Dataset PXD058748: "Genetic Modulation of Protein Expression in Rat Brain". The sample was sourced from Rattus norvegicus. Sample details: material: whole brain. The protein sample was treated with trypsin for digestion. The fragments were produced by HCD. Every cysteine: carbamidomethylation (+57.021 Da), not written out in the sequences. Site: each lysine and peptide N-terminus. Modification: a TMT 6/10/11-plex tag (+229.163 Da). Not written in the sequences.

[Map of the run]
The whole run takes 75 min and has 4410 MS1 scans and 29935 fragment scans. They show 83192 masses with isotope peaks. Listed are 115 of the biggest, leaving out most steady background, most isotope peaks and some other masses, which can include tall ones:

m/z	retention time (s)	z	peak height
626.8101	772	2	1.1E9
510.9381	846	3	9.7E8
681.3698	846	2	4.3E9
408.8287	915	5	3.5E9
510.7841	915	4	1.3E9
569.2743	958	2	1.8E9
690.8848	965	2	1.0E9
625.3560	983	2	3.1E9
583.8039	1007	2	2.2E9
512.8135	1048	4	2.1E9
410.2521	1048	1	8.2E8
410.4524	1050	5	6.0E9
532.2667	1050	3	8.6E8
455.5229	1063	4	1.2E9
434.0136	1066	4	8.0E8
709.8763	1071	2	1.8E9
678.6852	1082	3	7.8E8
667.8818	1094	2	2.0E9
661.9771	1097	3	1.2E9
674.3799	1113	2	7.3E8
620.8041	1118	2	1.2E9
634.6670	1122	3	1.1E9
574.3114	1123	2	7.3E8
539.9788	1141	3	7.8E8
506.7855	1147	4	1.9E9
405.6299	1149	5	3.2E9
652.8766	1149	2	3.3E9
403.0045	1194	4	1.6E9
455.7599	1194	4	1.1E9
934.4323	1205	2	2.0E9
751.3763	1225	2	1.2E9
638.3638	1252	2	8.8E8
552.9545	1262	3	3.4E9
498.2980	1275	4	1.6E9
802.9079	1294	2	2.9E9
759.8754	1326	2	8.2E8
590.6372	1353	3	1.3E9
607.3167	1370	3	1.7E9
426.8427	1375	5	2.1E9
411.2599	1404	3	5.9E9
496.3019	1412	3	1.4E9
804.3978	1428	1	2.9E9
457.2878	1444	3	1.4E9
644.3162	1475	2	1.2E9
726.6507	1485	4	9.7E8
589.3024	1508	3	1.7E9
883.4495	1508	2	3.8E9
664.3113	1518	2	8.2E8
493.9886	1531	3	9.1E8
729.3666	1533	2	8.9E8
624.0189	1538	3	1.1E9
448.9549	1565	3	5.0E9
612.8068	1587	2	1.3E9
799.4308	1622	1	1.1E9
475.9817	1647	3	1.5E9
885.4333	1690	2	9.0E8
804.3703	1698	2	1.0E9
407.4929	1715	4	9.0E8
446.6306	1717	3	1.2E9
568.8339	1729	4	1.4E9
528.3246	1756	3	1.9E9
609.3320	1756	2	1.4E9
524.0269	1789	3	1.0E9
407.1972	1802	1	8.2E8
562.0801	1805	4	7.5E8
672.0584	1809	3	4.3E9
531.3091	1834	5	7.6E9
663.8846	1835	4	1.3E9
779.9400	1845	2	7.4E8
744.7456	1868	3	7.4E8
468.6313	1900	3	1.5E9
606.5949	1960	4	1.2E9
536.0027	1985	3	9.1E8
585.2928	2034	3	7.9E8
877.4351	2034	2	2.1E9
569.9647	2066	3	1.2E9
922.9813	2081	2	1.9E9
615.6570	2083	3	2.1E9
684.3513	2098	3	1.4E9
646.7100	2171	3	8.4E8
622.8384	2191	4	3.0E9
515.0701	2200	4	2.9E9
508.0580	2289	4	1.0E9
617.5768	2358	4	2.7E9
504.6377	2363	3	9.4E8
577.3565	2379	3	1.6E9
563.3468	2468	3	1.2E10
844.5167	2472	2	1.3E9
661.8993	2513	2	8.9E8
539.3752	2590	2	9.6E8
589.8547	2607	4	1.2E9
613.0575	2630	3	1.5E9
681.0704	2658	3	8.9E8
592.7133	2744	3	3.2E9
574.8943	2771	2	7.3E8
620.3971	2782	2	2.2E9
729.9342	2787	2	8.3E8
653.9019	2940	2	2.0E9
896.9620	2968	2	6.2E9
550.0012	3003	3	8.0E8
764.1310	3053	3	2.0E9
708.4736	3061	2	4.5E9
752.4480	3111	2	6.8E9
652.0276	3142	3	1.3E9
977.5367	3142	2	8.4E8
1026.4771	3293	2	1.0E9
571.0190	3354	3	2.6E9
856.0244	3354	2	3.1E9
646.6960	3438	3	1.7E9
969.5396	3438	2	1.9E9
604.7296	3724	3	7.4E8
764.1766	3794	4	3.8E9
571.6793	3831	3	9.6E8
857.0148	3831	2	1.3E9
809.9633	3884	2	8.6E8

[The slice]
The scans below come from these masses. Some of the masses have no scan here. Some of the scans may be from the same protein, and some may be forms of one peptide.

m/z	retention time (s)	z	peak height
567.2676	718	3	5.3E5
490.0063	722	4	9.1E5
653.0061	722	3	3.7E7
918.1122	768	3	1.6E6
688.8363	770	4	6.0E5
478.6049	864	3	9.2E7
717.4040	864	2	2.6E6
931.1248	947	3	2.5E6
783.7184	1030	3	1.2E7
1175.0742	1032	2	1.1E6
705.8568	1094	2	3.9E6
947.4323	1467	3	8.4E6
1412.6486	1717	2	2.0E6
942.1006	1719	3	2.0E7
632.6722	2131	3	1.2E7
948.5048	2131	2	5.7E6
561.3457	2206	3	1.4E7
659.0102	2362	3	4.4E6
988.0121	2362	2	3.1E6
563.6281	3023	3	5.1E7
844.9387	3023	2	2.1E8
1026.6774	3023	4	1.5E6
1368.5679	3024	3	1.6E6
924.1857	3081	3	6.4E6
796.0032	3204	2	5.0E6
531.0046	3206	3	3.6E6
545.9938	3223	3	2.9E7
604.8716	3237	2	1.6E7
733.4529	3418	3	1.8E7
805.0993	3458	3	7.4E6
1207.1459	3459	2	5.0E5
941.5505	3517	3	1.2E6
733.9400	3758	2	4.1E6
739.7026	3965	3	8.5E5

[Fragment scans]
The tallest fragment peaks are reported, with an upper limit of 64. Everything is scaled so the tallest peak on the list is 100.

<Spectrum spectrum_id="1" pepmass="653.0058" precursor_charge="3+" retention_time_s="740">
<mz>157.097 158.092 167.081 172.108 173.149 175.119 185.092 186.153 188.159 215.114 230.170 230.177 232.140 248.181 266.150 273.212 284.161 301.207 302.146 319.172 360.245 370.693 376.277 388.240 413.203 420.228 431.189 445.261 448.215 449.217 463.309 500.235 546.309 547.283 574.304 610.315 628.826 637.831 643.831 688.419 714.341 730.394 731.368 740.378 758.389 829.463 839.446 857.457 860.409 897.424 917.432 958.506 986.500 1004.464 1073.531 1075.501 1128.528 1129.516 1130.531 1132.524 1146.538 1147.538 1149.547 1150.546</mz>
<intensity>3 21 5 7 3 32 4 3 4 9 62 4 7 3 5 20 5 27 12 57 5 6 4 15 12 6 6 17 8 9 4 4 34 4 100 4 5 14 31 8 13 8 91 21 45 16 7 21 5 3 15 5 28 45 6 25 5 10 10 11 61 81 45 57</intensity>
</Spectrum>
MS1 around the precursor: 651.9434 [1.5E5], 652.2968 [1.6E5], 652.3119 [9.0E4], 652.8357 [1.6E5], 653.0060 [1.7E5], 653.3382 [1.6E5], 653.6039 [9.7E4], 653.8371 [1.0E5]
Shortlist:
1. HNETADEAATPQSK, fairly confident
Source protein: Nucleolar and coiled-body phosphoprotein 1 (Nolc1, P41777)
Annotation: 230.170 [whole tag]; 376.277 [y1]; 449.217 [b6++]; 463.309 [y2]; 610.315 [b3]; 688.419 [y4]; 897.424 [b6]
Looks chimeric with: ASGEPSVESGR (2+), giving 175.119 [y1]; 232.140 [y2]; 319.172 [y3]; 388.240 [b2]; 445.261 [b3]; 448.215 [y4]; 547.283 [y5]; 574.304 [b4]; 731.368 [y7]; 758.389 [b6]; 857.457 [b7]; 860.409 [y8]; 917.432 [y9]; 986.500 [b8]; 1004.464 [y10]; 1073.531 [b9]

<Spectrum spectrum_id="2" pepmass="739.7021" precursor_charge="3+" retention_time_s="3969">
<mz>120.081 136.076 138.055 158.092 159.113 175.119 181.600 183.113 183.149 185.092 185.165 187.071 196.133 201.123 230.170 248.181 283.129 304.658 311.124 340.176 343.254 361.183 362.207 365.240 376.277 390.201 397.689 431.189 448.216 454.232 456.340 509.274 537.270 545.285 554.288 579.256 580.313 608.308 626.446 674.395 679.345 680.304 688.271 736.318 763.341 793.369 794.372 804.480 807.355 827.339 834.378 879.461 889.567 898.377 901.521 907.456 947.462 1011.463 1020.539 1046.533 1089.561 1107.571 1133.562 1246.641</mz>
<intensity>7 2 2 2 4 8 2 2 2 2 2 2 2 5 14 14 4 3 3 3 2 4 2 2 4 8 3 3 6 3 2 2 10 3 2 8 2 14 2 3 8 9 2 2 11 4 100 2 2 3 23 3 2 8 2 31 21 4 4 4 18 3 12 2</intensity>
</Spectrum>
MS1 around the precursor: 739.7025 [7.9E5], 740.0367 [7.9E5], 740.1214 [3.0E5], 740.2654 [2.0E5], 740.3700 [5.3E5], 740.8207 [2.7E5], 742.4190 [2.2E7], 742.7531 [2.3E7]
Shortlist:
1. CFAADIISVLAM(+15.99)TMSGER, confident
Source protein: 26S proteasome non-ATPase regulatory subunit 2 (Psmd2, Q4FZT9)
Annotation: 120.081 [immonium F]; 158.092 [y1-NH3]; 175.119 [y1]; 183.113 [internal-IS-H2O]; 187.071 [internal-AD]; 201.123 [internal-IS]; 230.170 [whole tag]; 361.183 [y3]; 362.207 [a1]; 390.201 [b1]; 431.189 [y4-NH3]; 448.216 [y4]; 509.274 [a2]; 537.270 [b2]; 579.256 [y5]; 580.313 [a3]; 608.308 [b3]; 679.345 [b4]; 680.304 [y6]; 763.341 [y7-CH4SO]; 794.372 [b5]; 827.339 [y7]; 834.378 [y8-CH4SO]; 879.461 [a6]; 898.377 [y8]; 907.456 [b6]; 947.462 [y9-CH4SO]; 1011.463 [y9]; 1020.539 [b7]; 1046.533 [y10-CH4SO]; 1089.561 [b8-H2O]; 1107.571 [b8]; 1133.562 [y11-CH4SO]; 1246.641 [y12-CH4SO]

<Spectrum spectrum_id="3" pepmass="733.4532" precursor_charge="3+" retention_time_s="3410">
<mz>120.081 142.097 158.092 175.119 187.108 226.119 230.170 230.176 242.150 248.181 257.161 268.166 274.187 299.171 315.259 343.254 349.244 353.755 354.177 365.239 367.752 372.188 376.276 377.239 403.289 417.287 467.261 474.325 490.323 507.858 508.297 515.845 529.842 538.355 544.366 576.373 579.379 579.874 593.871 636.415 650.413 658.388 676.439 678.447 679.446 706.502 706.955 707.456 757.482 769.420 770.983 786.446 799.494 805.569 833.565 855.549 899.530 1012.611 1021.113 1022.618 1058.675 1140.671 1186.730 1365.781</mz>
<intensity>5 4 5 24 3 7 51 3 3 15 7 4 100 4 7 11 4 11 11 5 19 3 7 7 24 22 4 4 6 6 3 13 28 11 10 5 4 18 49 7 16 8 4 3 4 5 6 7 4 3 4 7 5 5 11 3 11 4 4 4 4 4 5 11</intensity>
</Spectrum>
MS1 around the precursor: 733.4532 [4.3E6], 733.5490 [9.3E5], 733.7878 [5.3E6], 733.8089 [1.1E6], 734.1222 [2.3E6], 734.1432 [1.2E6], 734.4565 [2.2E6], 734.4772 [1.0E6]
Shortlist:
1. FKVPQQILQGLVDVR, confident
Source protein: Monoacylglycerol lipase ABHD6 (Abhd6, Q5XI64)
Annotation: 120.081 [immonium F]; 158.092 [y1-NH3]; 175.119 [y1]; 226.119 [internal-PQ]; 230.170 [whole tag]; 242.150 [internal-QI]; 257.161 [y2-NH3]; 274.187 [y2]; 299.171 [internal-LQG]; 349.244 [a1]; 354.177 [internal-PQQ]; 367.752 [b2++]; 372.188 [y3-NH3]; 377.239 [b1]; 417.287 [b3++]; 467.261 [internal-PQQI]; 529.842 [b5++]; 593.871 [b6++]; 650.413 [b7++]; 658.388 [y6]; 706.502 [a2]; 706.955 [b8++]; 707.456 [b8++ 13C]; 769.420 [y7-NH3]; 770.983 [b9++]; 786.446 [y7]; 799.494 [b10++]; 805.569 [a3]; 833.565 [b3]; 899.530 [y8]; 1012.611 [y9]; 1058.675 [b5]; 1140.671 [y10]; 1186.730 [b6]; 1365.781 [y12]

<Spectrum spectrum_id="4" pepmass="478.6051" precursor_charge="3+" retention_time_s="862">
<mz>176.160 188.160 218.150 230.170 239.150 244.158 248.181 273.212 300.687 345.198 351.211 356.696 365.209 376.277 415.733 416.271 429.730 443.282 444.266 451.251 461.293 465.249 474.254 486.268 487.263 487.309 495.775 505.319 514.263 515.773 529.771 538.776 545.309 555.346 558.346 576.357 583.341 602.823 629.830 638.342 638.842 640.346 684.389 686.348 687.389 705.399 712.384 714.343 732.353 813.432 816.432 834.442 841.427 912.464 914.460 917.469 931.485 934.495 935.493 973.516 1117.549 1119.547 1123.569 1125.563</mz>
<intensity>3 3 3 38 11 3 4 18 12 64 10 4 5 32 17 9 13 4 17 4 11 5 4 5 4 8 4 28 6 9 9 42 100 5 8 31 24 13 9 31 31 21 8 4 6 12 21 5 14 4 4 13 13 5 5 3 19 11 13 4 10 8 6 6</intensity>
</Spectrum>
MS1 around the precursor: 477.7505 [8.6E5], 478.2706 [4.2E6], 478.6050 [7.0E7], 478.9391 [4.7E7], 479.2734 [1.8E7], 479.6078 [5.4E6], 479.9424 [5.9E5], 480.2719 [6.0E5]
Shortlist:
1. DVREEAEK, confident
Source protein: Proteasome subunit alpha type-3 (Psma3, P18422)
Annotation: 230.170 [whole tag]; 244.158 [y2-H2O++]; 300.687 [b3++]; 345.198 [b1]; 356.696 [b4-NH3++]; 365.209 [b4++]; 376.277 [y1]; 416.271 [a2]; 429.730 [b5++]; 444.266 [b2]; 465.249 [b6++]; 487.263 [y6-NH3++]; 487.309 [y2-H2O]; 495.775 [y6++]; 505.319 [y2]; 514.263 [internal-VREE]; 529.771 [b7++]; 545.309 [y7++]; 558.346 [y3-H2O]; 576.357 [y3]; 583.341 [b3-NH3]; 687.389 [y4-H2O]; 705.399 [y4]; 712.384 [b4-NH3]; 816.432 [y5-H2O]; 834.442 [y5]; 841.427 [b5-NH3]; 912.464 [b6-NH3]; 973.516 [y6-NH3]

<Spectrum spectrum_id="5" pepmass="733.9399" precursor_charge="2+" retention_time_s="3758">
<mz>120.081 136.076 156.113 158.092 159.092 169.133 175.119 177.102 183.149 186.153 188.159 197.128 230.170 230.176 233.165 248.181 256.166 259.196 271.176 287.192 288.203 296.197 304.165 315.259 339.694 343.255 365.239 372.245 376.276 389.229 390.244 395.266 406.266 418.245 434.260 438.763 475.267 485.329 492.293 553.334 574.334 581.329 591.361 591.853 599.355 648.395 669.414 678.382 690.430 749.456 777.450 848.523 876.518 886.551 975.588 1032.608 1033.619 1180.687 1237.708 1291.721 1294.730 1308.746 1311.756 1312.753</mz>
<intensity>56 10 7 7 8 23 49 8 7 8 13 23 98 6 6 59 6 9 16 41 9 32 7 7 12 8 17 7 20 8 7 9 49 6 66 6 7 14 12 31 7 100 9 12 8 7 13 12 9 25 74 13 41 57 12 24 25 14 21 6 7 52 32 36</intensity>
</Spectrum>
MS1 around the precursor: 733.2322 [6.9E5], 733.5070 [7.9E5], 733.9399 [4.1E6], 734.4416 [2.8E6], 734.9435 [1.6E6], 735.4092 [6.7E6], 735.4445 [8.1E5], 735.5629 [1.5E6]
Shortlist:
1. GFFPVVVGFIR, confident
Source protein: Golgi transport 1B (Golt1b, B0BNB0)
Annotation: 120.081 [immonium F]; 158.092 [y1-NH3]; 169.133 [internal-PV-CO]; 175.119 [y1]; 197.128 [internal-PV]; 230.170 [whole tag]; 256.166 [internal-VVG]; 259.196 [a1]; 271.176 [y2-NH3]; 287.192 [b1]; 288.203 [y2]; 296.197 [internal-PVV]; 304.165 [internal-VGF]; 395.266 [internal-PVVV]; 406.266 [a2]; 418.245 [y3-NH3]; 434.260 [b2]; 475.267 [y4-NH3]; 492.293 [y4]; 553.334 [a3]; 574.334 [y5-NH3]; 581.329 [b3]; 591.361 [y5]; 599.355 [internal-PVVVGF]; 678.382 [b4]; 690.430 [y6]; 749.456 [a5]; 777.450 [b5]; 848.523 [a6]; 876.518 [b6]; 886.551 [y8]; 975.588 [b7]; 1032.608 [b8]; 1033.619 [y9]; 1180.687 [y10]

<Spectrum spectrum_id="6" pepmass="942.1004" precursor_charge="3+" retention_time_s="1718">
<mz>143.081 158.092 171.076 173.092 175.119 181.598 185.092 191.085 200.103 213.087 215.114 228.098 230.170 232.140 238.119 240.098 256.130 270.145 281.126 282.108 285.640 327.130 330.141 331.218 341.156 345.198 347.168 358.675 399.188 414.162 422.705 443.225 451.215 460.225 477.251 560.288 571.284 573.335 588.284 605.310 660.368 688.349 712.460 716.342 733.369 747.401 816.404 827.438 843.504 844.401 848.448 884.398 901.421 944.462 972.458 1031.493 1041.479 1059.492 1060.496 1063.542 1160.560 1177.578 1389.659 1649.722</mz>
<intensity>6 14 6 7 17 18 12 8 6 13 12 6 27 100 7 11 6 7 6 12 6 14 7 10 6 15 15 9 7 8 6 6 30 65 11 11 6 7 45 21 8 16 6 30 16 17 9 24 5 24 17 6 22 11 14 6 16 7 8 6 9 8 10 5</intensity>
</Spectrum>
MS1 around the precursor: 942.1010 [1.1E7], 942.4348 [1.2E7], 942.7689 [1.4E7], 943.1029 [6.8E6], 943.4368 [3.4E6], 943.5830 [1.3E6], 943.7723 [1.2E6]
Shortlist:
1. DDQQQGASMGTSPDNSQTSSLIDGR, confident
Source protein: Long-chain-fatty-acid--CoA ligase ACSBG1 (Acsbg1, Q924N5)
Annotation: 158.092 [y1-NH3]; 175.119 [y1]; 185.092 [internal-SP]; 213.087 [internal-PD]; 215.114 [y2-NH3]; 230.170 [whole tag]; 232.140 [y2]; 327.130 [internal-PDN]; 330.141 [y3-NH3]; 345.198 [b1]; 347.168 [y3]; 414.162 [internal-SPDN]; 443.225 [y4-NH3]; 460.225 [b2]; 560.288 [a3]; 573.335 [y5]; 588.284 [b3]; 660.368 [y6]; 688.349 [a4]; 716.342 [b4]; 747.401 [y7]; 816.404 [a5]; 844.401 [b5]; 848.448 [y8]; 884.398 [b6-NH3]; 901.421 [b6]; 944.462 [a7]; 972.458 [b7]; 1031.493 [a8]; 1041.479 [b8-H2O]; 1059.492 [b8]; 1060.496 [b8 13C]; 1063.542 [y10]; 1160.560 [y11-NH3]; 1177.578 [y11]; 1389.659 [y13]

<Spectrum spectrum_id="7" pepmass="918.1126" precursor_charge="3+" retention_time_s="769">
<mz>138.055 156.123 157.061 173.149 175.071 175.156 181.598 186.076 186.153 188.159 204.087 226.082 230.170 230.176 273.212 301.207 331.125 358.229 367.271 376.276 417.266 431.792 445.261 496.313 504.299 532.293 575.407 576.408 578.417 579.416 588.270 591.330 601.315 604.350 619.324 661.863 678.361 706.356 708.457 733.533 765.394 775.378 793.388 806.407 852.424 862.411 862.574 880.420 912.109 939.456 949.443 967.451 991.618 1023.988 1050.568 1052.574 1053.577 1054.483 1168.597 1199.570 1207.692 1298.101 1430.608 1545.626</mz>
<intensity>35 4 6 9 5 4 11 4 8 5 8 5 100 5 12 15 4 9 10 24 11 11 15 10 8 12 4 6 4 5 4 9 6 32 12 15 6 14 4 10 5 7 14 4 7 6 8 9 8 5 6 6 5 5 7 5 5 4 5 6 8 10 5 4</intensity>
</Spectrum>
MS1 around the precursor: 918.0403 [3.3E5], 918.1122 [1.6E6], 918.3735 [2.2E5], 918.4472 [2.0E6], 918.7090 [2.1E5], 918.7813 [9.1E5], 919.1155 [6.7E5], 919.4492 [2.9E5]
Shortlist:
1. AGSSSSSSSSSSSDDSEEEKK, confident
Source protein: Nucleolar and coiled-body phosphoprotein 1 (Nolc1, P41777)
Annotation: 157.061 [internal-SS-H2O]; 175.071 [internal-SS]; 230.170 [whole tag]; 273.212 [a1]; 301.207 [b1]; 358.229 [b2]; 367.271 [y2++]; 376.276 [y1]; 417.266 [a3]; 431.792 [y3++]; 445.261 [b3]; 496.313 [y4++]; 504.299 [a4]; 532.293 [b4]; 591.330 [a5]; 601.315 [b5-H2O]; 604.350 [y6++]; 619.324 [b5]; 661.863 [y7++]; 678.361 [a6]; 706.356 [b6]; 733.533 [y2]; 765.394 [a7]; 775.378 [b7-H2O]; 793.388 [b7]; 806.407 [y10++]; 852.424 [a8]; 862.411 [b8-H2O]; 862.574 [y3]; 880.420 [b8]; 912.109 [p-H2O+++]; 939.456 [a9]; 949.443 [b9-H2O]; 967.451 [b9]; 991.618 [y4]; 1023.988 [y15++]; 1054.483 [b10]; 1207.692 [y6]; 1430.608 [b14]; 1545.626 [b15]

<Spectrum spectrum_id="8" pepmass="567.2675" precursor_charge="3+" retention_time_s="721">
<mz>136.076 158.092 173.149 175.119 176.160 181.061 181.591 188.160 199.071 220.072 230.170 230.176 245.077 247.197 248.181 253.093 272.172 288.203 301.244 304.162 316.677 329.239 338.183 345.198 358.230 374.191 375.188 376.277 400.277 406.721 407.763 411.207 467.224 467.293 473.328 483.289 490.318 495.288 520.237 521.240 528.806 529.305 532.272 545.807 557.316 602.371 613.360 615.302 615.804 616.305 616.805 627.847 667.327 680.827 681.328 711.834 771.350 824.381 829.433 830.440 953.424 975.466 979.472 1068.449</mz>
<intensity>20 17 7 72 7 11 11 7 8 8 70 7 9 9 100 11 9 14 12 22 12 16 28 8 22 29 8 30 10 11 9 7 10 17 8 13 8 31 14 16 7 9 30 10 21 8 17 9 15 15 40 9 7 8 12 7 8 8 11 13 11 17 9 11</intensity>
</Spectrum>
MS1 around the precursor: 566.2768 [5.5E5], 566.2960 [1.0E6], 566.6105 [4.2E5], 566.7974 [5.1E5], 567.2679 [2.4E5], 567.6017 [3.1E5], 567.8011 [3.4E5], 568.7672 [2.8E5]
Shortlist:
1. QHHDEYEDEIR, confident
Source protein: Carboxypeptidase D (Cpd, Q9JHW1)
Annotation: 136.076 [immonium Y]; 158.092 [y1-NH3]; 175.119 [y1]; 230.170 [whole tag]; 288.203 [y2]; 316.677 [b3++]; 358.230 [b1]; 374.191 [b4++]; 467.293 [a2]; 495.288 [b2]; 532.272 [y4]; 824.381 [y6]; 953.424 [y7]; 1068.449 [y8]

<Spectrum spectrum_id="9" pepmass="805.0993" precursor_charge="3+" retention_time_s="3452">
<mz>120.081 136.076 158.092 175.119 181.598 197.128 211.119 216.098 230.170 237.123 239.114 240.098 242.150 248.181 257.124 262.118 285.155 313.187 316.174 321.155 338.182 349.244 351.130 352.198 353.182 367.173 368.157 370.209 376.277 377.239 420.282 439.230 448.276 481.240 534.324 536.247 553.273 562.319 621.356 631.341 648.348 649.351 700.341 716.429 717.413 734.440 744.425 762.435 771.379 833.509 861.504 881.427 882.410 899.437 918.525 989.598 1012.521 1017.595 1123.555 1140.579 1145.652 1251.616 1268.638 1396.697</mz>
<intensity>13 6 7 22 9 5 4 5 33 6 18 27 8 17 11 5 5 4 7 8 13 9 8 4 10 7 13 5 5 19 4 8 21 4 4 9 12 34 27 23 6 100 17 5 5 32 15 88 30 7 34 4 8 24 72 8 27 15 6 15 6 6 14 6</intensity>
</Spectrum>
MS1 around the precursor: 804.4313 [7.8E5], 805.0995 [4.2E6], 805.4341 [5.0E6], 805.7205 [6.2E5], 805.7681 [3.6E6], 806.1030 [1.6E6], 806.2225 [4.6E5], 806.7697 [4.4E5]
Shortlist:
1. FANSLVGVQQQLQAFNTYR, confident
Source protein: Spectrin beta chain (Sptbn1, A6JQC5)
Annotation: 120.081 [immonium F]; 136.076 [immonium Y]; 158.092 [y1-NH3]; 175.119 [y1]; 216.098 [internal-NT]; 230.170 [whole tag]; 242.150 [internal-QL]; 257.124 [internal-QQ]; 262.118 [internal-FN]; 285.155 [internal-GVQ]; 313.187 [internal-LQA]; 321.155 [y2-NH3]; 338.182 [y2]; 349.244 [a1]; 370.209 [internal-QQL]; 377.239 [b1]; 420.282 [a2]; 439.230 [y3]; 448.276 [b2]; 534.324 [a3]; 536.247 [y4-NH3]; 553.273 [y4]; 562.319 [b3]; 621.356 [a4]; 631.341 [b4-H2O]; 649.351 [b4]; 700.341 [y5]; 734.440 [a5]; 744.425 [b5-H2O]; 762.435 [b5]; 771.379 [y6]; 833.509 [a6]; 861.504 [b6]; 881.427 [y7-H2O]; 882.410 [y7-NH3]; 899.437 [y7]; 918.525 [b7]; 989.598 [a8]; 1012.521 [y8]; 1017.595 [b8]; 1123.555 [y9-NH3]; 1140.579 [y9]; 1145.652 [b9]; 1251.616 [y10-NH3]; 1268.638 [y10]; 1396.697 [y11]

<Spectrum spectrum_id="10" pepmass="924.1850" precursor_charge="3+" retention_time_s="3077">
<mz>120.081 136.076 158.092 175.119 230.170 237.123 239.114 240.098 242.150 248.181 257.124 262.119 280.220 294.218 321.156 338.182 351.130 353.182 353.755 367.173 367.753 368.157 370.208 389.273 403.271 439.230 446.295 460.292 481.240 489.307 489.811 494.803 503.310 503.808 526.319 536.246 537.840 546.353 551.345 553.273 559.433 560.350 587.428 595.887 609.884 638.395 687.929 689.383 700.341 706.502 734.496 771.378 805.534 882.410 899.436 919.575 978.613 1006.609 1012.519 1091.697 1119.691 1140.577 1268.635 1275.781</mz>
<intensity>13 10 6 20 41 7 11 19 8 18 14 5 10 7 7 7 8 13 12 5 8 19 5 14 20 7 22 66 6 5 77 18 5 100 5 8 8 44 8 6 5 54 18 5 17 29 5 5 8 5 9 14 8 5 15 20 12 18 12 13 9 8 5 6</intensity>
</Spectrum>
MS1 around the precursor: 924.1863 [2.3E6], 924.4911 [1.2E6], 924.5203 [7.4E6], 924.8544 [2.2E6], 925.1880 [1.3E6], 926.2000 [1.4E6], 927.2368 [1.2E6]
Against scan 9, the neutral mass is about 357.26 Da heavier. The peaks in common include that scan's y3, y4, y5, y6, y7, y8, y9 and y10. Moved by the same mass: that scan's b1 to 734.496 (b2 here), b2 to 805.534 (b3 here), b3 to 919.575 (b4 here), b4 to 1006.609 (b5 here), b5 to 1119.691 (b6 here).
Shortlist:
1. KFANSLVGVQQQLQAFNTYR, confident
Source protein: Spectrin beta chain (Sptbn1, A6JQC5)
Annotation: 120.081 [immonium F]; 136.076 [immonium Y]; 158.092 [y1-NH3]; 175.119 [y1]; 230.170 [whole tag]; 242.150 [internal-QL]; 257.124 [internal-QQ]; 262.119 [internal-FN]; 294.218 [b1++]; 321.156 [y2-NH3]; 338.182 [y2]; 367.753 [b2++]; 370.208 [internal-QQL]; 403.271 [b3++]; 439.230 [y3]; 460.292 [b4++]; 494.803 [b5-H2O++]; 503.808 [b5++]; 536.246 [y4-NH3]; 551.345 [b6-H2O++]; 553.273 [y4]; 559.433 [a1]; 560.350 [b6++]; 587.428 [b1]; 609.884 [b7++]; 638.395 [b8++]; 687.929 [b9++]; 700.341 [y5]; 706.502 [a2]; 734.496 [b2]; 771.378 [y6]; 805.534 [b3]; 882.410 [y7-NH3]; 899.436 [y7]; 919.575 [b4]; 978.613 [a5]; 1006.609 [b5]; 1012.519 [y8]; 1091.697 [a6]; 1119.691 [b6]; 1140.577 [y9]; 1268.635 [y10]; 1275.781 [b8]

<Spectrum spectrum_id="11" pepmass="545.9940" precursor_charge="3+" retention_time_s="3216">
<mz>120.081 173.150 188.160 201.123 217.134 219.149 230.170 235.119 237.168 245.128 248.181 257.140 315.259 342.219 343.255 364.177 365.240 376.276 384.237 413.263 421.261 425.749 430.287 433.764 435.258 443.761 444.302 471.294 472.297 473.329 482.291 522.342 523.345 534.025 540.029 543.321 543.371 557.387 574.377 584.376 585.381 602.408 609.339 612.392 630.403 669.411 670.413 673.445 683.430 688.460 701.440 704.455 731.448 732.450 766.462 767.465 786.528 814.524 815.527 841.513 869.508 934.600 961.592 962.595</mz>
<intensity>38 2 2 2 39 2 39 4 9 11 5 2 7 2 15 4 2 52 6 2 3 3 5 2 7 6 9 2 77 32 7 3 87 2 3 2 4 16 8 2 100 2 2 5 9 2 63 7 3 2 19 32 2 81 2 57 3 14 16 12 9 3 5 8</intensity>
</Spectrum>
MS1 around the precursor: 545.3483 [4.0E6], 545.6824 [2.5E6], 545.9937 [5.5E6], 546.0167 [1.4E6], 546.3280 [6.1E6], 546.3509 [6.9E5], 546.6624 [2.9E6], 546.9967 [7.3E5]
Shortlist:
1. LELFHPFFK, confident
Source protein: Rho GTPase-activating protein 35 (Arhgap35, P81128)
Annotation: 120.081 [immonium F]; 217.134 [internal-PF-CO]; 230.170 [whole tag]; 235.119 [internal-HP]; 245.128 [internal-PF]; 315.259 [a1]; 343.255 [b1]; 376.276 [y1]; 384.237 [y4++]; 435.258 [b5++]; 444.302 [a2]; 472.297 [b2]; 523.345 [y2]; 557.387 [a3]; 585.381 [b3]; 670.413 [y3]; 704.455 [a4]; 732.450 [b4]; 767.465 [y4]; 841.513 [a5]; 869.508 [b5]

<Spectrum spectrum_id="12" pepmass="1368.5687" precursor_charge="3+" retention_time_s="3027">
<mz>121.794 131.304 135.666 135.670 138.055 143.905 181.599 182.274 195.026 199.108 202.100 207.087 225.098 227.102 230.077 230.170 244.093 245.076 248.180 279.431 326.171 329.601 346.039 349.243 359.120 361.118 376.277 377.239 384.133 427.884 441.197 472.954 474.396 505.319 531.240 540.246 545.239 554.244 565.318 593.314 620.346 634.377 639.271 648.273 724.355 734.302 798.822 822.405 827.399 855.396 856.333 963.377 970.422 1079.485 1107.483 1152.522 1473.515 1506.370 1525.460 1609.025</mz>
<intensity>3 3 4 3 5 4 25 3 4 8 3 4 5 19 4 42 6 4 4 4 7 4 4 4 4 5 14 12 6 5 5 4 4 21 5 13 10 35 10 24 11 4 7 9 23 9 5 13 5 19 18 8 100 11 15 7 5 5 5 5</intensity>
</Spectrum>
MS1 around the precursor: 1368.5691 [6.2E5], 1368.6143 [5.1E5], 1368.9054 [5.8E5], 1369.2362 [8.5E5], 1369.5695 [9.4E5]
Shortlist:
1. FSEMMDHMGGDEDVDLPEVDGADDDSQDSDDEK, confident
Source protein: Prostaglandin E synthase 3 (Ptges3, P83868)
Annotation: 199.108 [internal-PE-CO]; 227.102 [internal-PE]; 230.077 [internal-GGD]; 230.170 [whole tag]; 244.093 [internal-QD]; 245.076 [internal-DE]; 326.171 [internal-DLP]; 349.243 [a1]; 359.120 [internal-GGDE]; 361.118 [internal-MGGD]; 376.277 [y1]; 377.239 [b1]; 384.133 [internal-MDH]; 441.197 [internal-PEVD]; 505.319 [y2]; 545.239 [b7-H2O++]; 554.244 [b7++]; 565.318 [a3]; 593.314 [b3]; 620.346 [y3]; 639.271 [b9-H2O++]; 648.273 [b9++]; 724.355 [b4]; 734.302 [b11++]; 798.822 [b12++]; 822.405 [y5]; 827.399 [a5]; 855.396 [b5]; 856.333 [b13++]; 963.377 [b15++]; 970.422 [b6]; 1079.485 [a7]; 1107.483 [b7]; 1152.522 [y8]

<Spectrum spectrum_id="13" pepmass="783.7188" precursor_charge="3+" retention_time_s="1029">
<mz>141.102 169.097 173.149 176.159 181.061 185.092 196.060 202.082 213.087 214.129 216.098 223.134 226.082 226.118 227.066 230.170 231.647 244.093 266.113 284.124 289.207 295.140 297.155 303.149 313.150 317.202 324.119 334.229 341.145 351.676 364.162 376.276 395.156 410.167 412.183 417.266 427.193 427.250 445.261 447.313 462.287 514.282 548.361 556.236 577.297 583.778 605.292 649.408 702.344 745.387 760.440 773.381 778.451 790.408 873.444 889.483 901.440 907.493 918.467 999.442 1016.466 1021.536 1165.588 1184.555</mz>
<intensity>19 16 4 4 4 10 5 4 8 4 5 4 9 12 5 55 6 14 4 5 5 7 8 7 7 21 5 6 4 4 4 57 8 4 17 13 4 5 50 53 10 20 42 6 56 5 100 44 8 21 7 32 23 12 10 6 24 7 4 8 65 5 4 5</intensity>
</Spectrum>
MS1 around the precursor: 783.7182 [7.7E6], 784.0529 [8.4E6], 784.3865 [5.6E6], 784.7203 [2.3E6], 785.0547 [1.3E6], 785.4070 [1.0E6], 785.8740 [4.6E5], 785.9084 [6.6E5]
Shortlist:
1. SQCPAQDPAGSNEETTAK, confident
Source protein: NAC alpha domain containing (Nacad, A0ABK0L8A8)
Annotation: 141.102 [internal-PA-CO]; 169.097 [internal-PA]; 185.092 [internal-DP-CO]; 202.082 [internal-SN]; 213.087 [internal-DP]; 216.098 [internal-AGS]; 226.118 [internal-PAG]; 230.170 [whole tag]; 244.093 [internal-QD]; 284.124 [internal-DPA]; 289.207 [a1]; 297.155 [internal-PAQ]; 313.150 [internal-PAGS]; 317.202 [b1]; 341.145 [internal-QDP]; 376.276 [y1]; 412.183 [internal-PAQD]; 417.266 [a2]; 427.193 [internal-PAGSN]; 427.250 [b2-H2O]; 445.261 [b2]; 447.313 [y2]; 548.361 [y3]; 556.236 [internal-PAGSNE]; 577.297 [a3]; 605.292 [b3]; 649.408 [y4]; 702.344 [b4]; 745.387 [a5]; 760.440 [y5-H2O]; 773.381 [b5]; 778.451 [y5]; 873.444 [a6]; 889.483 [y6-H2O]; 901.440 [b6]; 907.493 [y6]; 999.442 [b7-NH3]; 1016.466 [b7]; 1021.536 [y7]; 1165.588 [y9]; 1184.555 [b9]

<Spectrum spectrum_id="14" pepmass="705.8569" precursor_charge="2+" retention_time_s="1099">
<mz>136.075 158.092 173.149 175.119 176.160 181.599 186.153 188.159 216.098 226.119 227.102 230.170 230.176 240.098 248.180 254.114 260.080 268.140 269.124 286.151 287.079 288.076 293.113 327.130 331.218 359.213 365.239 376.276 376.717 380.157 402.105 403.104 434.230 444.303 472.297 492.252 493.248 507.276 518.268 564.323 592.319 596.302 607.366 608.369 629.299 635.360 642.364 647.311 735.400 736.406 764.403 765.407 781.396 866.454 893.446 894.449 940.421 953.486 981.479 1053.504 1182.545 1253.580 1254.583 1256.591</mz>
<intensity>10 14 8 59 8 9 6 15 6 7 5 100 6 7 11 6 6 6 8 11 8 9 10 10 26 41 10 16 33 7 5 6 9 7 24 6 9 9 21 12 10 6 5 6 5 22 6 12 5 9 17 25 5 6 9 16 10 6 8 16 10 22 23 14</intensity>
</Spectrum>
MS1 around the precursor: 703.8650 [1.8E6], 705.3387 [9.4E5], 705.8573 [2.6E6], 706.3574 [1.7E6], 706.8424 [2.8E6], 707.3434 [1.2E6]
Shortlist:
1. ELYEESQQR, confident
Source protein: E3 ubiquitin-protein ligase TTC3 (Ttc3, D3ZSP7)
Annotation: 136.075 [immonium Y]; 158.092 [y1-NH3]; 175.119 [y1]; 230.170 [whole tag]; 286.151 [y2-NH3]; 331.218 [a1]; 359.213 [b1]; 444.303 [a2]; 472.297 [b2]; 518.268 [y4]; 607.366 [a3]; 629.299 [y5-H2O]; 635.360 [b3]; 647.311 [y5]; 736.406 [a4]; 764.403 [b4]; 893.446 [b5]

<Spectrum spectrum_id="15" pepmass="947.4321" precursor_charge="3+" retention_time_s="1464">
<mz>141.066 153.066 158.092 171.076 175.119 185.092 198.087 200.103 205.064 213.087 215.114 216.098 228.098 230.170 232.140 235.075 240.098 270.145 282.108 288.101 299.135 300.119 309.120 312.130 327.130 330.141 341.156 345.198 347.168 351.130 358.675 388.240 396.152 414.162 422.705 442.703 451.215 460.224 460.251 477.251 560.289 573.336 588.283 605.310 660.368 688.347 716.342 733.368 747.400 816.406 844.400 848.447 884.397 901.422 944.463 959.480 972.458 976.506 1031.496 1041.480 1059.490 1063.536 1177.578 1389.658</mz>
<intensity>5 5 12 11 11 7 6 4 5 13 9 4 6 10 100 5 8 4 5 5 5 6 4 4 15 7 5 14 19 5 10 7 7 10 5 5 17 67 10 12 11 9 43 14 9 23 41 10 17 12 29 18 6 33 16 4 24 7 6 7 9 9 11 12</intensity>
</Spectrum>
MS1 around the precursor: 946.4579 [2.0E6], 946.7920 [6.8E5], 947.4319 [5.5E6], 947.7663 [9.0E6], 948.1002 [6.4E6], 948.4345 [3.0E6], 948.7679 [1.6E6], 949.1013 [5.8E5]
Compared with scan 6, the neutral mass is about 16.00 Da heavier. The peaks in common include scan 6's y3, y5, y6, y7, y8, y10, y11 and y13.
Shortlist:
1. DDQQQGASM(+15.99)GTSPDNSQTSSLIDGR, confident
Source protein: Long-chain-fatty-acid--CoA ligase ACSBG1 (Acsbg1, Q924N5)
Annotation: 158.092 [y1-NH3]; 175.119 [y1]; 185.092 [internal-SP]; 198.087 [internal-SQ-H2O]; 205.064 [internal-M(+15.99)G]; 213.087 [internal-PD]; 215.114 [y2-NH3]; 216.098 [internal-SQ]; 230.170 [whole tag]; 232.140 [y2]; 235.075 [internal-SM(+15.99)]; 282.108 [internal-SPD-H2O]; 300.119 [internal-SPD]; 327.130 [internal-PDN]; 330.141 [y3-NH3]; 345.198 [b1]; 347.168 [y3]; 414.162 [internal-SPDN]; 460.224 [b2]; 460.251 [y4]; 560.289 [a3]; 573.336 [y5]; 588.283 [b3]; 660.368 [y6]; 688.347 [a4]; 716.342 [b4]; 747.400 [y7]; 816.406 [a5]; 844.400 [b5]; 848.447 [y8]; 884.397 [b6-NH3]; 901.422 [b6]; 944.463 [a7]; 959.480 [y9-NH3]; 972.458 [b7]; 976.506 [y9]; 1031.496 [a8]; 1041.480 [b8-H2O]; 1059.490 [b8]; 1063.536 [y10]; 1177.578 [y11]; 1389.658 [y13]

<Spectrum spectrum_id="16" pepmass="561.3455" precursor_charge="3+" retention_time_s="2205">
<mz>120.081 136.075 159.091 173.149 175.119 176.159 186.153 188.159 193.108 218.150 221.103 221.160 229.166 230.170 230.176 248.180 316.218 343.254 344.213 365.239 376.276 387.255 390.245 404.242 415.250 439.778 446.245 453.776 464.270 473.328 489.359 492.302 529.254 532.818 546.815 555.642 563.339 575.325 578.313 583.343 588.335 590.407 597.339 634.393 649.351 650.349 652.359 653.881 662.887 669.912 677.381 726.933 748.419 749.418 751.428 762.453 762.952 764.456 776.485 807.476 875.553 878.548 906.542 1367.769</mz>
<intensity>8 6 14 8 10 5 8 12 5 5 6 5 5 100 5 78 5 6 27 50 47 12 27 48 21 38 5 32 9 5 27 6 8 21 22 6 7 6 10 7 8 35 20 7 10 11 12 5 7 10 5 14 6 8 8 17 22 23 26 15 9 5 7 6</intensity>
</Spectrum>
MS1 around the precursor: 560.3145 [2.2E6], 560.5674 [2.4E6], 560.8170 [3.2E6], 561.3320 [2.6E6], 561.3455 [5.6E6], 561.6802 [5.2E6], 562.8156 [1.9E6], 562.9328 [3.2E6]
Shortlist:
1. VLLDHVADTLK, tentative
Source protein: PRAME family member 25 (Pramef25, F1M1R3), if the peptide is right
Annotation: 230.170 [whole tag]; 344.213 [y4-H2O++]; 376.276 [y1]; 489.359 [y2]; 546.815 [b8++]; 588.335 [b9-H2O++]; 590.407 [y3]; 597.339 [b9++]; 653.881 [b10++]

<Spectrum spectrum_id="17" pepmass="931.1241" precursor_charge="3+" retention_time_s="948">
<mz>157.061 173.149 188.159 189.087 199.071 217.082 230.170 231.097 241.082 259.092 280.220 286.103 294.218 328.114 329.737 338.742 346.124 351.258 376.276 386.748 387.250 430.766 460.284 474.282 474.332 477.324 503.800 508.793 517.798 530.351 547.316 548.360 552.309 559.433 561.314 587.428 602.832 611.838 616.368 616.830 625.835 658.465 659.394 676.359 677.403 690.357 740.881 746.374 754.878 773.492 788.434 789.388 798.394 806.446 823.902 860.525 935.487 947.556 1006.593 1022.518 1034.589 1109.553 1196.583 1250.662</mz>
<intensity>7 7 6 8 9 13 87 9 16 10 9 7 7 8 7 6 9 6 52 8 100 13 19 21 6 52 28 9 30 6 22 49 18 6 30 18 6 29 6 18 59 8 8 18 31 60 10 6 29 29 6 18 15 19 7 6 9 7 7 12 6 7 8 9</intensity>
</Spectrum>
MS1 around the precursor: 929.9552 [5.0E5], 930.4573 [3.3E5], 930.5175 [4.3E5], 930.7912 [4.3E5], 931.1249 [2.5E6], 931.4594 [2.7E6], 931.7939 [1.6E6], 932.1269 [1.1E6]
Shortlist:
1. KADSSSSEEESSSSEEEATK, confident
Source protein: Nucleolar and coiled-body phosphoprotein 1 (Nolc1, P41777)
Annotation: 189.087 [internal-SE-CO]; 199.071 [internal-SE-H2O]; 217.082 [internal-SE]; 230.170 [whole tag]; 231.097 [internal-EE-CO]; 241.082 [internal-EE-H2O]; 259.092 [internal-EE]; 294.218 [b1++]; 328.114 [internal-SEE-H2O]; 329.737 [b2++]; 346.124 [internal-SEE]; 376.276 [y1]; 387.250 [b3++]; 430.766 [b4++]; 474.282 [b5++]; 477.324 [y2]; 508.793 [b6-H2O++]; 517.798 [b6++]; 530.351 [y3-H2O]; 548.360 [y3]; 552.309 [b7-H2O++]; 559.433 [a1]; 561.314 [b7++]; 587.428 [b1]; 616.830 [b8-H2O++]; 625.835 [b8++]; 658.465 [b2]; 659.394 [y4-H2O]; 677.403 [y4]; 690.357 [b9++]; 754.878 [b10++]; 773.492 [b3]; 788.434 [y5-H2O]; 789.388 [b11-H2O++]; 798.394 [b11++]; 806.446 [y5]; 860.525 [b4]; 935.487 [y6]; 947.556 [b5]; 1006.593 [a6]; 1022.518 [y7]; 1034.589 [b6]; 1109.553 [y8]; 1196.583 [y9]; 1250.662 [b8]

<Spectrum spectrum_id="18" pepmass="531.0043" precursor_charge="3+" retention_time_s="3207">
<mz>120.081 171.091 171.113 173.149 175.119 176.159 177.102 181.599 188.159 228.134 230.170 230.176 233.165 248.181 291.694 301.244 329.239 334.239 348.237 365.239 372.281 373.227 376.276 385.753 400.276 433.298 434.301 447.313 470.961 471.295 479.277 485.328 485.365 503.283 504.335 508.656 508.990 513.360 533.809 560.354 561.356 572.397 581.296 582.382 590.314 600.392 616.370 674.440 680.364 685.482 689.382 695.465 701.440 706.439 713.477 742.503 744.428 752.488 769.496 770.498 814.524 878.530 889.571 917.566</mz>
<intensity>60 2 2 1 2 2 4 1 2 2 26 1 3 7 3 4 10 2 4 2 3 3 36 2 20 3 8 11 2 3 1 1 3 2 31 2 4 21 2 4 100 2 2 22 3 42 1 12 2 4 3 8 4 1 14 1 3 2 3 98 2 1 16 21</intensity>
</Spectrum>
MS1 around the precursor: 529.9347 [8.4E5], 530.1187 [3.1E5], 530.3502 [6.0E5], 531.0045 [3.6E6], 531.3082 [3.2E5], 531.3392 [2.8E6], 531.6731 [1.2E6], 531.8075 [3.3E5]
Shortlist:
1. VAISLGFLGGAK, confident
Source protein: Iron-sulfur clusters transporter ABCB7, mitochondrial (Abcb7, Q704E8)
Annotation: 120.081 [immonium F]; 171.113 [internal-LG]; 228.134 [internal-LGG]; 230.170 [whole tag]; 301.244 [a1]; 329.239 [b1]; 372.281 [a2]; 376.276 [y1]; 400.276 [b2]; 447.313 [y2]; 485.365 [a3]; 504.335 [y3]; 513.360 [b3]; 561.356 [y4]; 572.397 [a4]; 582.382 [b4-H2O]; 600.392 [b4]; 674.440 [y5]; 685.482 [a5]; 695.465 [b5-H2O]; 713.477 [b5]; 742.503 [a6]; 752.488 [b6-H2O]; 770.498 [b6]; 878.530 [y7]; 889.571 [a7]; 917.566 [b7]

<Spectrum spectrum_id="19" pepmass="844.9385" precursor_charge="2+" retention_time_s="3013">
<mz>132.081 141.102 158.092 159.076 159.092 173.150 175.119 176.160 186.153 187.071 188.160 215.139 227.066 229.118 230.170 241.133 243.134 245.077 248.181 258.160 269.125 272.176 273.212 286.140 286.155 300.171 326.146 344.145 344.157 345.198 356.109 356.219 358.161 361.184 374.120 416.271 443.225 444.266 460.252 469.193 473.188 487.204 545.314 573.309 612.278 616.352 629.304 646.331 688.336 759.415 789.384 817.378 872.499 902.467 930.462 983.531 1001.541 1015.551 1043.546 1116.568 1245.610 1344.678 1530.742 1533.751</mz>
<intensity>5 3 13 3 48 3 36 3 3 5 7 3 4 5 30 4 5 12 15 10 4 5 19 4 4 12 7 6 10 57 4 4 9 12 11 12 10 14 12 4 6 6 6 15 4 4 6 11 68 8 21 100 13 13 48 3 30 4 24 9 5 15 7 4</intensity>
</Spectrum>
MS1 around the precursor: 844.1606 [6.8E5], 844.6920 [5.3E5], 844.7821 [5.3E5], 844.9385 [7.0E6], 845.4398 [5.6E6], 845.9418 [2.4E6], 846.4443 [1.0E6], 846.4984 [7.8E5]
Shortlist:
1. DVEDEILWVGER, confident
Source protein: Spectrin beta chain (Sptbn1, A6JQC5)
Annotation: 158.092 [y1-NH3]; 159.076 [internal-GE-CO]; 159.092 [immonium W]; 175.119 [y1]; 187.071 [internal-GE]; 215.139 [internal-EI-CO]; 227.066 [internal-ED-H2O]; 229.118 [internal-VE]; 230.170 [whole tag]; 243.134 [internal-EI]; 245.077 [internal-ED]; 272.176 [internal-LW-CO]; 286.140 [internal-VGE]; 286.155 [y2-H2O]; 300.171 [internal-LW]; 344.145 [internal-VED]; 344.157 [y3-NH3]; 345.198 [b1]; 356.109 [internal-EDE-H2O]; 356.219 [internal-EIL]; 358.161 [internal-DEI]; 361.184 [y3]; 374.120 [internal-EDE]; 416.271 [a2]; 443.225 [y4-NH3]; 444.266 [b2]; 460.252 [y4]; 473.188 [internal-VEDE]; 487.204 [internal-EDEI]; 545.314 [a3]; 573.309 [b3]; 629.304 [y5-NH3]; 646.331 [y5]; 688.336 [b4]; 759.415 [y6]; 789.384 [a5]; 817.378 [b5]; 872.499 [y7]; 902.467 [a6]; 930.462 [b6]; 983.531 [y8-H2O]; 1001.541 [y8]; 1015.551 [a7]; 1043.546 [b7]; 1116.568 [y9]; 1245.610 [y10]; 1344.678 [y11]

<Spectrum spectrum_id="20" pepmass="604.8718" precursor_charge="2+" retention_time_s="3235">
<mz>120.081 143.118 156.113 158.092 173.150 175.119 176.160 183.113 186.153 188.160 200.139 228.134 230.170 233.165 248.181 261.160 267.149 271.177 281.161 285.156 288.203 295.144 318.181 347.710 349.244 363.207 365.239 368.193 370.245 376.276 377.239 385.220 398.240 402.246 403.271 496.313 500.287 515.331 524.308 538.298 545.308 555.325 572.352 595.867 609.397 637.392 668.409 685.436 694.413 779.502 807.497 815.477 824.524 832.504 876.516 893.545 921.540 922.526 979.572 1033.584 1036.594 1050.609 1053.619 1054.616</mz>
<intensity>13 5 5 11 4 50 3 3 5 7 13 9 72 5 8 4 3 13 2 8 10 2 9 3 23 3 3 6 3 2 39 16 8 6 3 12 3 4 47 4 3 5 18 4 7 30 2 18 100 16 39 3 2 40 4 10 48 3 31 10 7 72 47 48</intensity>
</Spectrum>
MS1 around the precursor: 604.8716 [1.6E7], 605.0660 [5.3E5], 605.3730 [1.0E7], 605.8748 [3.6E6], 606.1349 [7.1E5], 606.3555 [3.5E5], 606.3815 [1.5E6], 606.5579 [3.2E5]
Shortlist:
1. FFLGLNIR, confident
Source protein: Long-chain-fatty-acid--CoA ligase ACSBG1 (Acsbg1, Q924N5)
Annotation: 120.081 [immonium F]; 158.092 [y1-NH3]; 175.119 [y1]; 200.139 [internal-LN-CO]; 228.134 [internal-LN]; 230.170 [whole tag]; 233.165 [internal-FL-CO]; 261.160 [internal-FL]; 271.177 [y2-NH3]; 285.156 [internal-GLN]; 288.203 [y2]; 318.181 [internal-FLG]; 349.244 [a1]; 377.239 [b1]; 385.220 [y3-NH3]; 398.240 [internal-LGLN]; 402.246 [y3]; 496.313 [a2]; 515.331 [y4]; 524.308 [b2]; 555.325 [y5-NH3]; 572.352 [y5]; 595.867 [p-H2O++]; 609.397 [a3]; 637.392 [b3]; 668.409 [y6-NH3]; 685.436 [y6]; 694.413 [b4]; 779.502 [a5]; 807.497 [b5]; 815.477 [y7-NH3]; 832.504 [y7]; 893.545 [a6]; 921.540 [b6]

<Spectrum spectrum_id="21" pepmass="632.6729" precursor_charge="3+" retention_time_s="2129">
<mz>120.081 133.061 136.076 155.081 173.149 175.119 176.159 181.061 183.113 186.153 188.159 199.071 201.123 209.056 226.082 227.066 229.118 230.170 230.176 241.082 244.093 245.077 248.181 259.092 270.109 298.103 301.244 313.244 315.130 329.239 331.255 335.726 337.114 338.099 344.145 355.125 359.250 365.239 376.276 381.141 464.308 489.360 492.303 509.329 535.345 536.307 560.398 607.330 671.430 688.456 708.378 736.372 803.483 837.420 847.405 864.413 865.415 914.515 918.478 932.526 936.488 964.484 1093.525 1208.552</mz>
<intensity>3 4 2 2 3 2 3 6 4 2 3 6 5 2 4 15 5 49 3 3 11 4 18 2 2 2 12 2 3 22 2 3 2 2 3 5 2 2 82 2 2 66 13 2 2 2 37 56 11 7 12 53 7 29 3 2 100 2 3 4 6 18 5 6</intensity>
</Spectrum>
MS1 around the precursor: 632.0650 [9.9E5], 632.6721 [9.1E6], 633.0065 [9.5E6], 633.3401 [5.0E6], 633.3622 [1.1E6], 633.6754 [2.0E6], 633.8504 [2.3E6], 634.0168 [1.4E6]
Shortlist:
1. VYDEEVEDQALK, confident
Source protein: WASH complex subunit 2C (Washc2c, A0ABK0M8B0)
Annotation: 136.076 [immonium Y]; 201.123 [internal-EV-CO]; 227.066 [internal-DE-H2O]; 229.118 [internal-EV]; 230.170 [whole tag]; 241.082 [internal-EE-H2O]; 244.093 [internal-DQ]; 245.077 [internal-DE]; 259.092 [internal-EE]; 301.244 [a1]; 315.130 [internal-DQA]; 329.239 [b1]; 344.145 [internal-VED]; 359.250 [y1-NH3]; 376.276 [y1]; 464.308 [a2]; 489.360 [y2]; 492.303 [b2]; 560.398 [y3]; 607.330 [b3]; 671.430 [y4-NH3]; 688.456 [y4]; 708.378 [a4]; 736.372 [b4]; 803.483 [y5]; 837.420 [a5]; 847.405 [b5-H2O]; 865.415 [b5]; 914.515 [y6-H2O]; 932.526 [y6]; 936.488 [a6]; 964.484 [b6]; 1093.525 [b7]; 1208.552 [b8]

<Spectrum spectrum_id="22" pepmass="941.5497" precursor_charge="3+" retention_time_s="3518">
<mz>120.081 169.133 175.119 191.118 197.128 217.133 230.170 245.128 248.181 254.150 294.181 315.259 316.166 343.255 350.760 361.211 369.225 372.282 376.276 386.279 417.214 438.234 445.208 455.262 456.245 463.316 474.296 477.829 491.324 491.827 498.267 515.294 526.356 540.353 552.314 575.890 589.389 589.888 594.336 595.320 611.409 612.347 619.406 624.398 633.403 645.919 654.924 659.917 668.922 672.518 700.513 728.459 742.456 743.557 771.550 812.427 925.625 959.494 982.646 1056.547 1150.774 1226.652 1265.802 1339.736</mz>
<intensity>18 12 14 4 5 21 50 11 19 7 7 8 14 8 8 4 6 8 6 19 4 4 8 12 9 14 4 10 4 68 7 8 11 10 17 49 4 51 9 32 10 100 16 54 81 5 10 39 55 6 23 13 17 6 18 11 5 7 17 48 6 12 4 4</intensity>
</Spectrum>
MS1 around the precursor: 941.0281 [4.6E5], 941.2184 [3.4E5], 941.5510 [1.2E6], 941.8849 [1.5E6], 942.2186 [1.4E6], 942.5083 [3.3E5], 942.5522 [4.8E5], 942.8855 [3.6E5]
Shortlist:
1. LKAPGGPVSAFLGIPFAEPPVGSR, confident
Source protein: Acetylcholinesterase (Ache, P37136)
Annotation: 120.081 [immonium F]; 169.133 [internal-PV-CO]; 175.119 [y1]; 197.128 [internal-PV]; 217.133 [internal-PF-CO]; 230.170 [whole tag]; 245.128 [internal-PF]; 254.150 [internal-GPV]; 294.181 [internal-PPV]; 315.259 [a1]; 316.166 [internal-PFA]; 343.255 [b1]; 350.760 [b2++]; 386.279 [b3++]; 438.234 [internal-PPVGS]; 445.208 [internal-PFAE]; 463.316 [b5++]; 491.827 [b6++]; 498.267 [y5-NH3]; 515.294 [y5]; 526.356 [internal-KAP]; 540.353 [b7++]; 589.888 [b8++]; 594.336 [y6-H2O]; 595.320 [y6-NH3]; 612.347 [y6]; 624.398 [b9-H2O++]; 633.403 [b9++]; 659.917 [b10-H2O++]; 668.922 [b10++]; 672.518 [a2]; 700.513 [b2]; 742.456 [b11++]; 743.557 [a3]; 771.550 [b3]; 812.427 [y8]; 925.625 [b5]; 959.494 [y9]; 982.646 [b6]; 1056.547 [y10]; 1226.652 [y12]; 1265.802 [b9]; 1339.736 [y13]

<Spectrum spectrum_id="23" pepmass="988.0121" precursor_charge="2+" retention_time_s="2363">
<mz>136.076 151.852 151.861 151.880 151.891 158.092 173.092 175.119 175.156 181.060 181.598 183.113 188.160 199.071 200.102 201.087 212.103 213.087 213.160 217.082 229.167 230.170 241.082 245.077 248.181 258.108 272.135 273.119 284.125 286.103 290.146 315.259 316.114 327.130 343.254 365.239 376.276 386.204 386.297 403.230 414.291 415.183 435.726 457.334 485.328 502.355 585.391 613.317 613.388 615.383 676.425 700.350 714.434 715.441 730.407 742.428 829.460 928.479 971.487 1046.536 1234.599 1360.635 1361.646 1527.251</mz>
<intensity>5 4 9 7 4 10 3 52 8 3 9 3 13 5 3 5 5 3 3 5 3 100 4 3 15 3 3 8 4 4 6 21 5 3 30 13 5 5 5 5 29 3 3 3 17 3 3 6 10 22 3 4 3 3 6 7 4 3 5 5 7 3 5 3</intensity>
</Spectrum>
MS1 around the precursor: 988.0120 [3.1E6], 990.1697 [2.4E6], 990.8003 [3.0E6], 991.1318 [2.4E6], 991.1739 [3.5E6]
Shortlist:
1. LAAQESSEAEDVIIDR, confident
Source protein: WASH complex subunit 2C (Washc2c, A0ABK0M8B0)
Annotation: 158.092 [y1-NH3]; 173.092 [internal-EA-CO]; 175.119 [y1]; 199.071 [internal-ES-H2O]; 200.102 [internal-AQ]; 201.087 [internal-EA]; 213.160 [internal-VI]; 217.082 [internal-ES]; 230.170 [whole tag]; 245.077 [internal-ED]; 258.108 [internal-QE]; 272.135 [y2-H2O]; 273.119 [y2-NH3]; 290.146 [y2]; 315.259 [a1]; 316.114 [internal-AED]; 343.254 [b1]; 386.204 [y3-NH3]; 386.297 [a2]; 403.230 [y3]; 414.291 [b2]; 415.183 [internal-AEDV]; 457.334 [a3]; 485.328 [b3]; 585.391 [a4]; 613.388 [b4]; 615.383 [y5]; 714.434 [a5]; 730.407 [y6]; 742.428 [b5]; 829.460 [b6]; 1360.635 [b11]

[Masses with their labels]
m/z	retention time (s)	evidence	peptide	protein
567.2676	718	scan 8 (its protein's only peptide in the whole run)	QHHDEYEDEIR	Cpd (rests on one peptide)
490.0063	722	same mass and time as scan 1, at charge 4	HNETADEAATPQSK	Nolc1
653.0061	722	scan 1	HNETADEAATPQSK	Nolc1
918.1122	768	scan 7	AGSSSSSSSSSSSDDSEEEKK	Nolc1
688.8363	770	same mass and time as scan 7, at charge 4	AGSSSSSSSSSSSDDSEEEKK	Nolc1
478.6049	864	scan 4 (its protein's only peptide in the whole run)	DVREEAEK	Psma3 (rests on one peptide)
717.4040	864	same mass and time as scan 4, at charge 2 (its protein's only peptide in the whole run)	DVREEAEK	Psma3 (rests on one peptide)
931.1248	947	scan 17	KADSSSSEEESSSSEEEATK	Nolc1
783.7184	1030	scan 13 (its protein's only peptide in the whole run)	SQCPAQDPAGSNEETTAK	Nacad (rests on one peptide)
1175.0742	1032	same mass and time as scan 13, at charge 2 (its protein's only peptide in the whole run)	SQCPAQDPAGSNEETTAK	Nacad (rests on one peptide)
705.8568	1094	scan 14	ELYEESQQR	Ttc3
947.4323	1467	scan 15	DDQQQGASM(+15.99)GTSPDNSQTSSLIDGR	Acsbg1
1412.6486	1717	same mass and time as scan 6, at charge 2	DDQQQGASMGTSPDNSQTSSLIDGR	Acsbg1
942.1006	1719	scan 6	DDQQQGASMGTSPDNSQTSSLIDGR	Acsbg1
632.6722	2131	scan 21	VYDEEVEDQALK	Washc2c
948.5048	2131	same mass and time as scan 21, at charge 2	VYDEEVEDQALK	Washc2c
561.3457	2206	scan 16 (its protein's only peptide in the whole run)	VLLDHVADTLK (only a guess)	Pramef25, if the peptide is right (rests on one peptide)
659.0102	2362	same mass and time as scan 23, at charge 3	LAAQESSEAEDVIIDR	Washc2c
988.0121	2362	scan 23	LAAQESSEAEDVIIDR	Washc2c
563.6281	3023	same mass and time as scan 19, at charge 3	DVEDEILWVGER	Sptbn1
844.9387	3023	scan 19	DVEDEILWVGER	Sptbn1
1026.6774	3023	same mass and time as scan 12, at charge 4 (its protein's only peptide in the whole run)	FSEMMDHMGGDEDVDLPEVDGADDDSQDSDDEK	Ptges3 (rests on one peptide)
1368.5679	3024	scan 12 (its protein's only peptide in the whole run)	FSEMMDHMGGDEDVDLPEVDGADDDSQDSDDEK	Ptges3 (rests on one peptide)
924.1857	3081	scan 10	KFANSLVGVQQQLQAFNTYR	Sptbn1
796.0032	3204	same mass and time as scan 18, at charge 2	VAISLGFLGGAK	Abcb7
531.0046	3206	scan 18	VAISLGFLGGAK	Abcb7
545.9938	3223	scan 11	LELFHPFFK	Arhgap35
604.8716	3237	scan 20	FFLGLNIR	Acsbg1
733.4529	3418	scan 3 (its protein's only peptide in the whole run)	FKVPQQILQGLVDVR	Abhd6 (rests on one peptide)
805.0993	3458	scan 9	FANSLVGVQQQLQAFNTYR	Sptbn1
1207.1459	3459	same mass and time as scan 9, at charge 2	FANSLVGVQQQLQAFNTYR	Sptbn1
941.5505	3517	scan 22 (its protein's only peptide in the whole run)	LKAPGGPVSAFLGIPFAEPPVGSR	Ache (rests on one peptide)
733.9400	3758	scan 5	GFFPVVVGFIR	Golt1b
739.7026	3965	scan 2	CFAADIISVLAM(+15.99)TMSGER	Psmd2

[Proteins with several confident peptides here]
- Scans 1, 7 and 17: 3 peptides of Nucleolar and coiled-body phosphoprotein 1 (Nolc1, P41777). These scans cover residues 224-244, 429-448 and 593-606 of its 704 residues.
- Scans 6, 15 and 20: 2 peptides of Long-chain-fatty-acid--CoA ligase ACSBG1 (Acsbg1, Q924N5). These scans cover residues 23-47 and 459-466 of its 721 residues.
- Scans 9, 10 and 19: 3 peptides of Spectrin beta chain (Sptbn1, A6JQC5). These scans cover residues 329-348 and 1493-1504 of its 2363 residues.
- Scans 21 and 23: 2 peptides of WASH complex subunit 2C (Washc2c, A0ABK0M8B0). These scans cover residues 98-109 and 1036-1051 of its 1328 residues.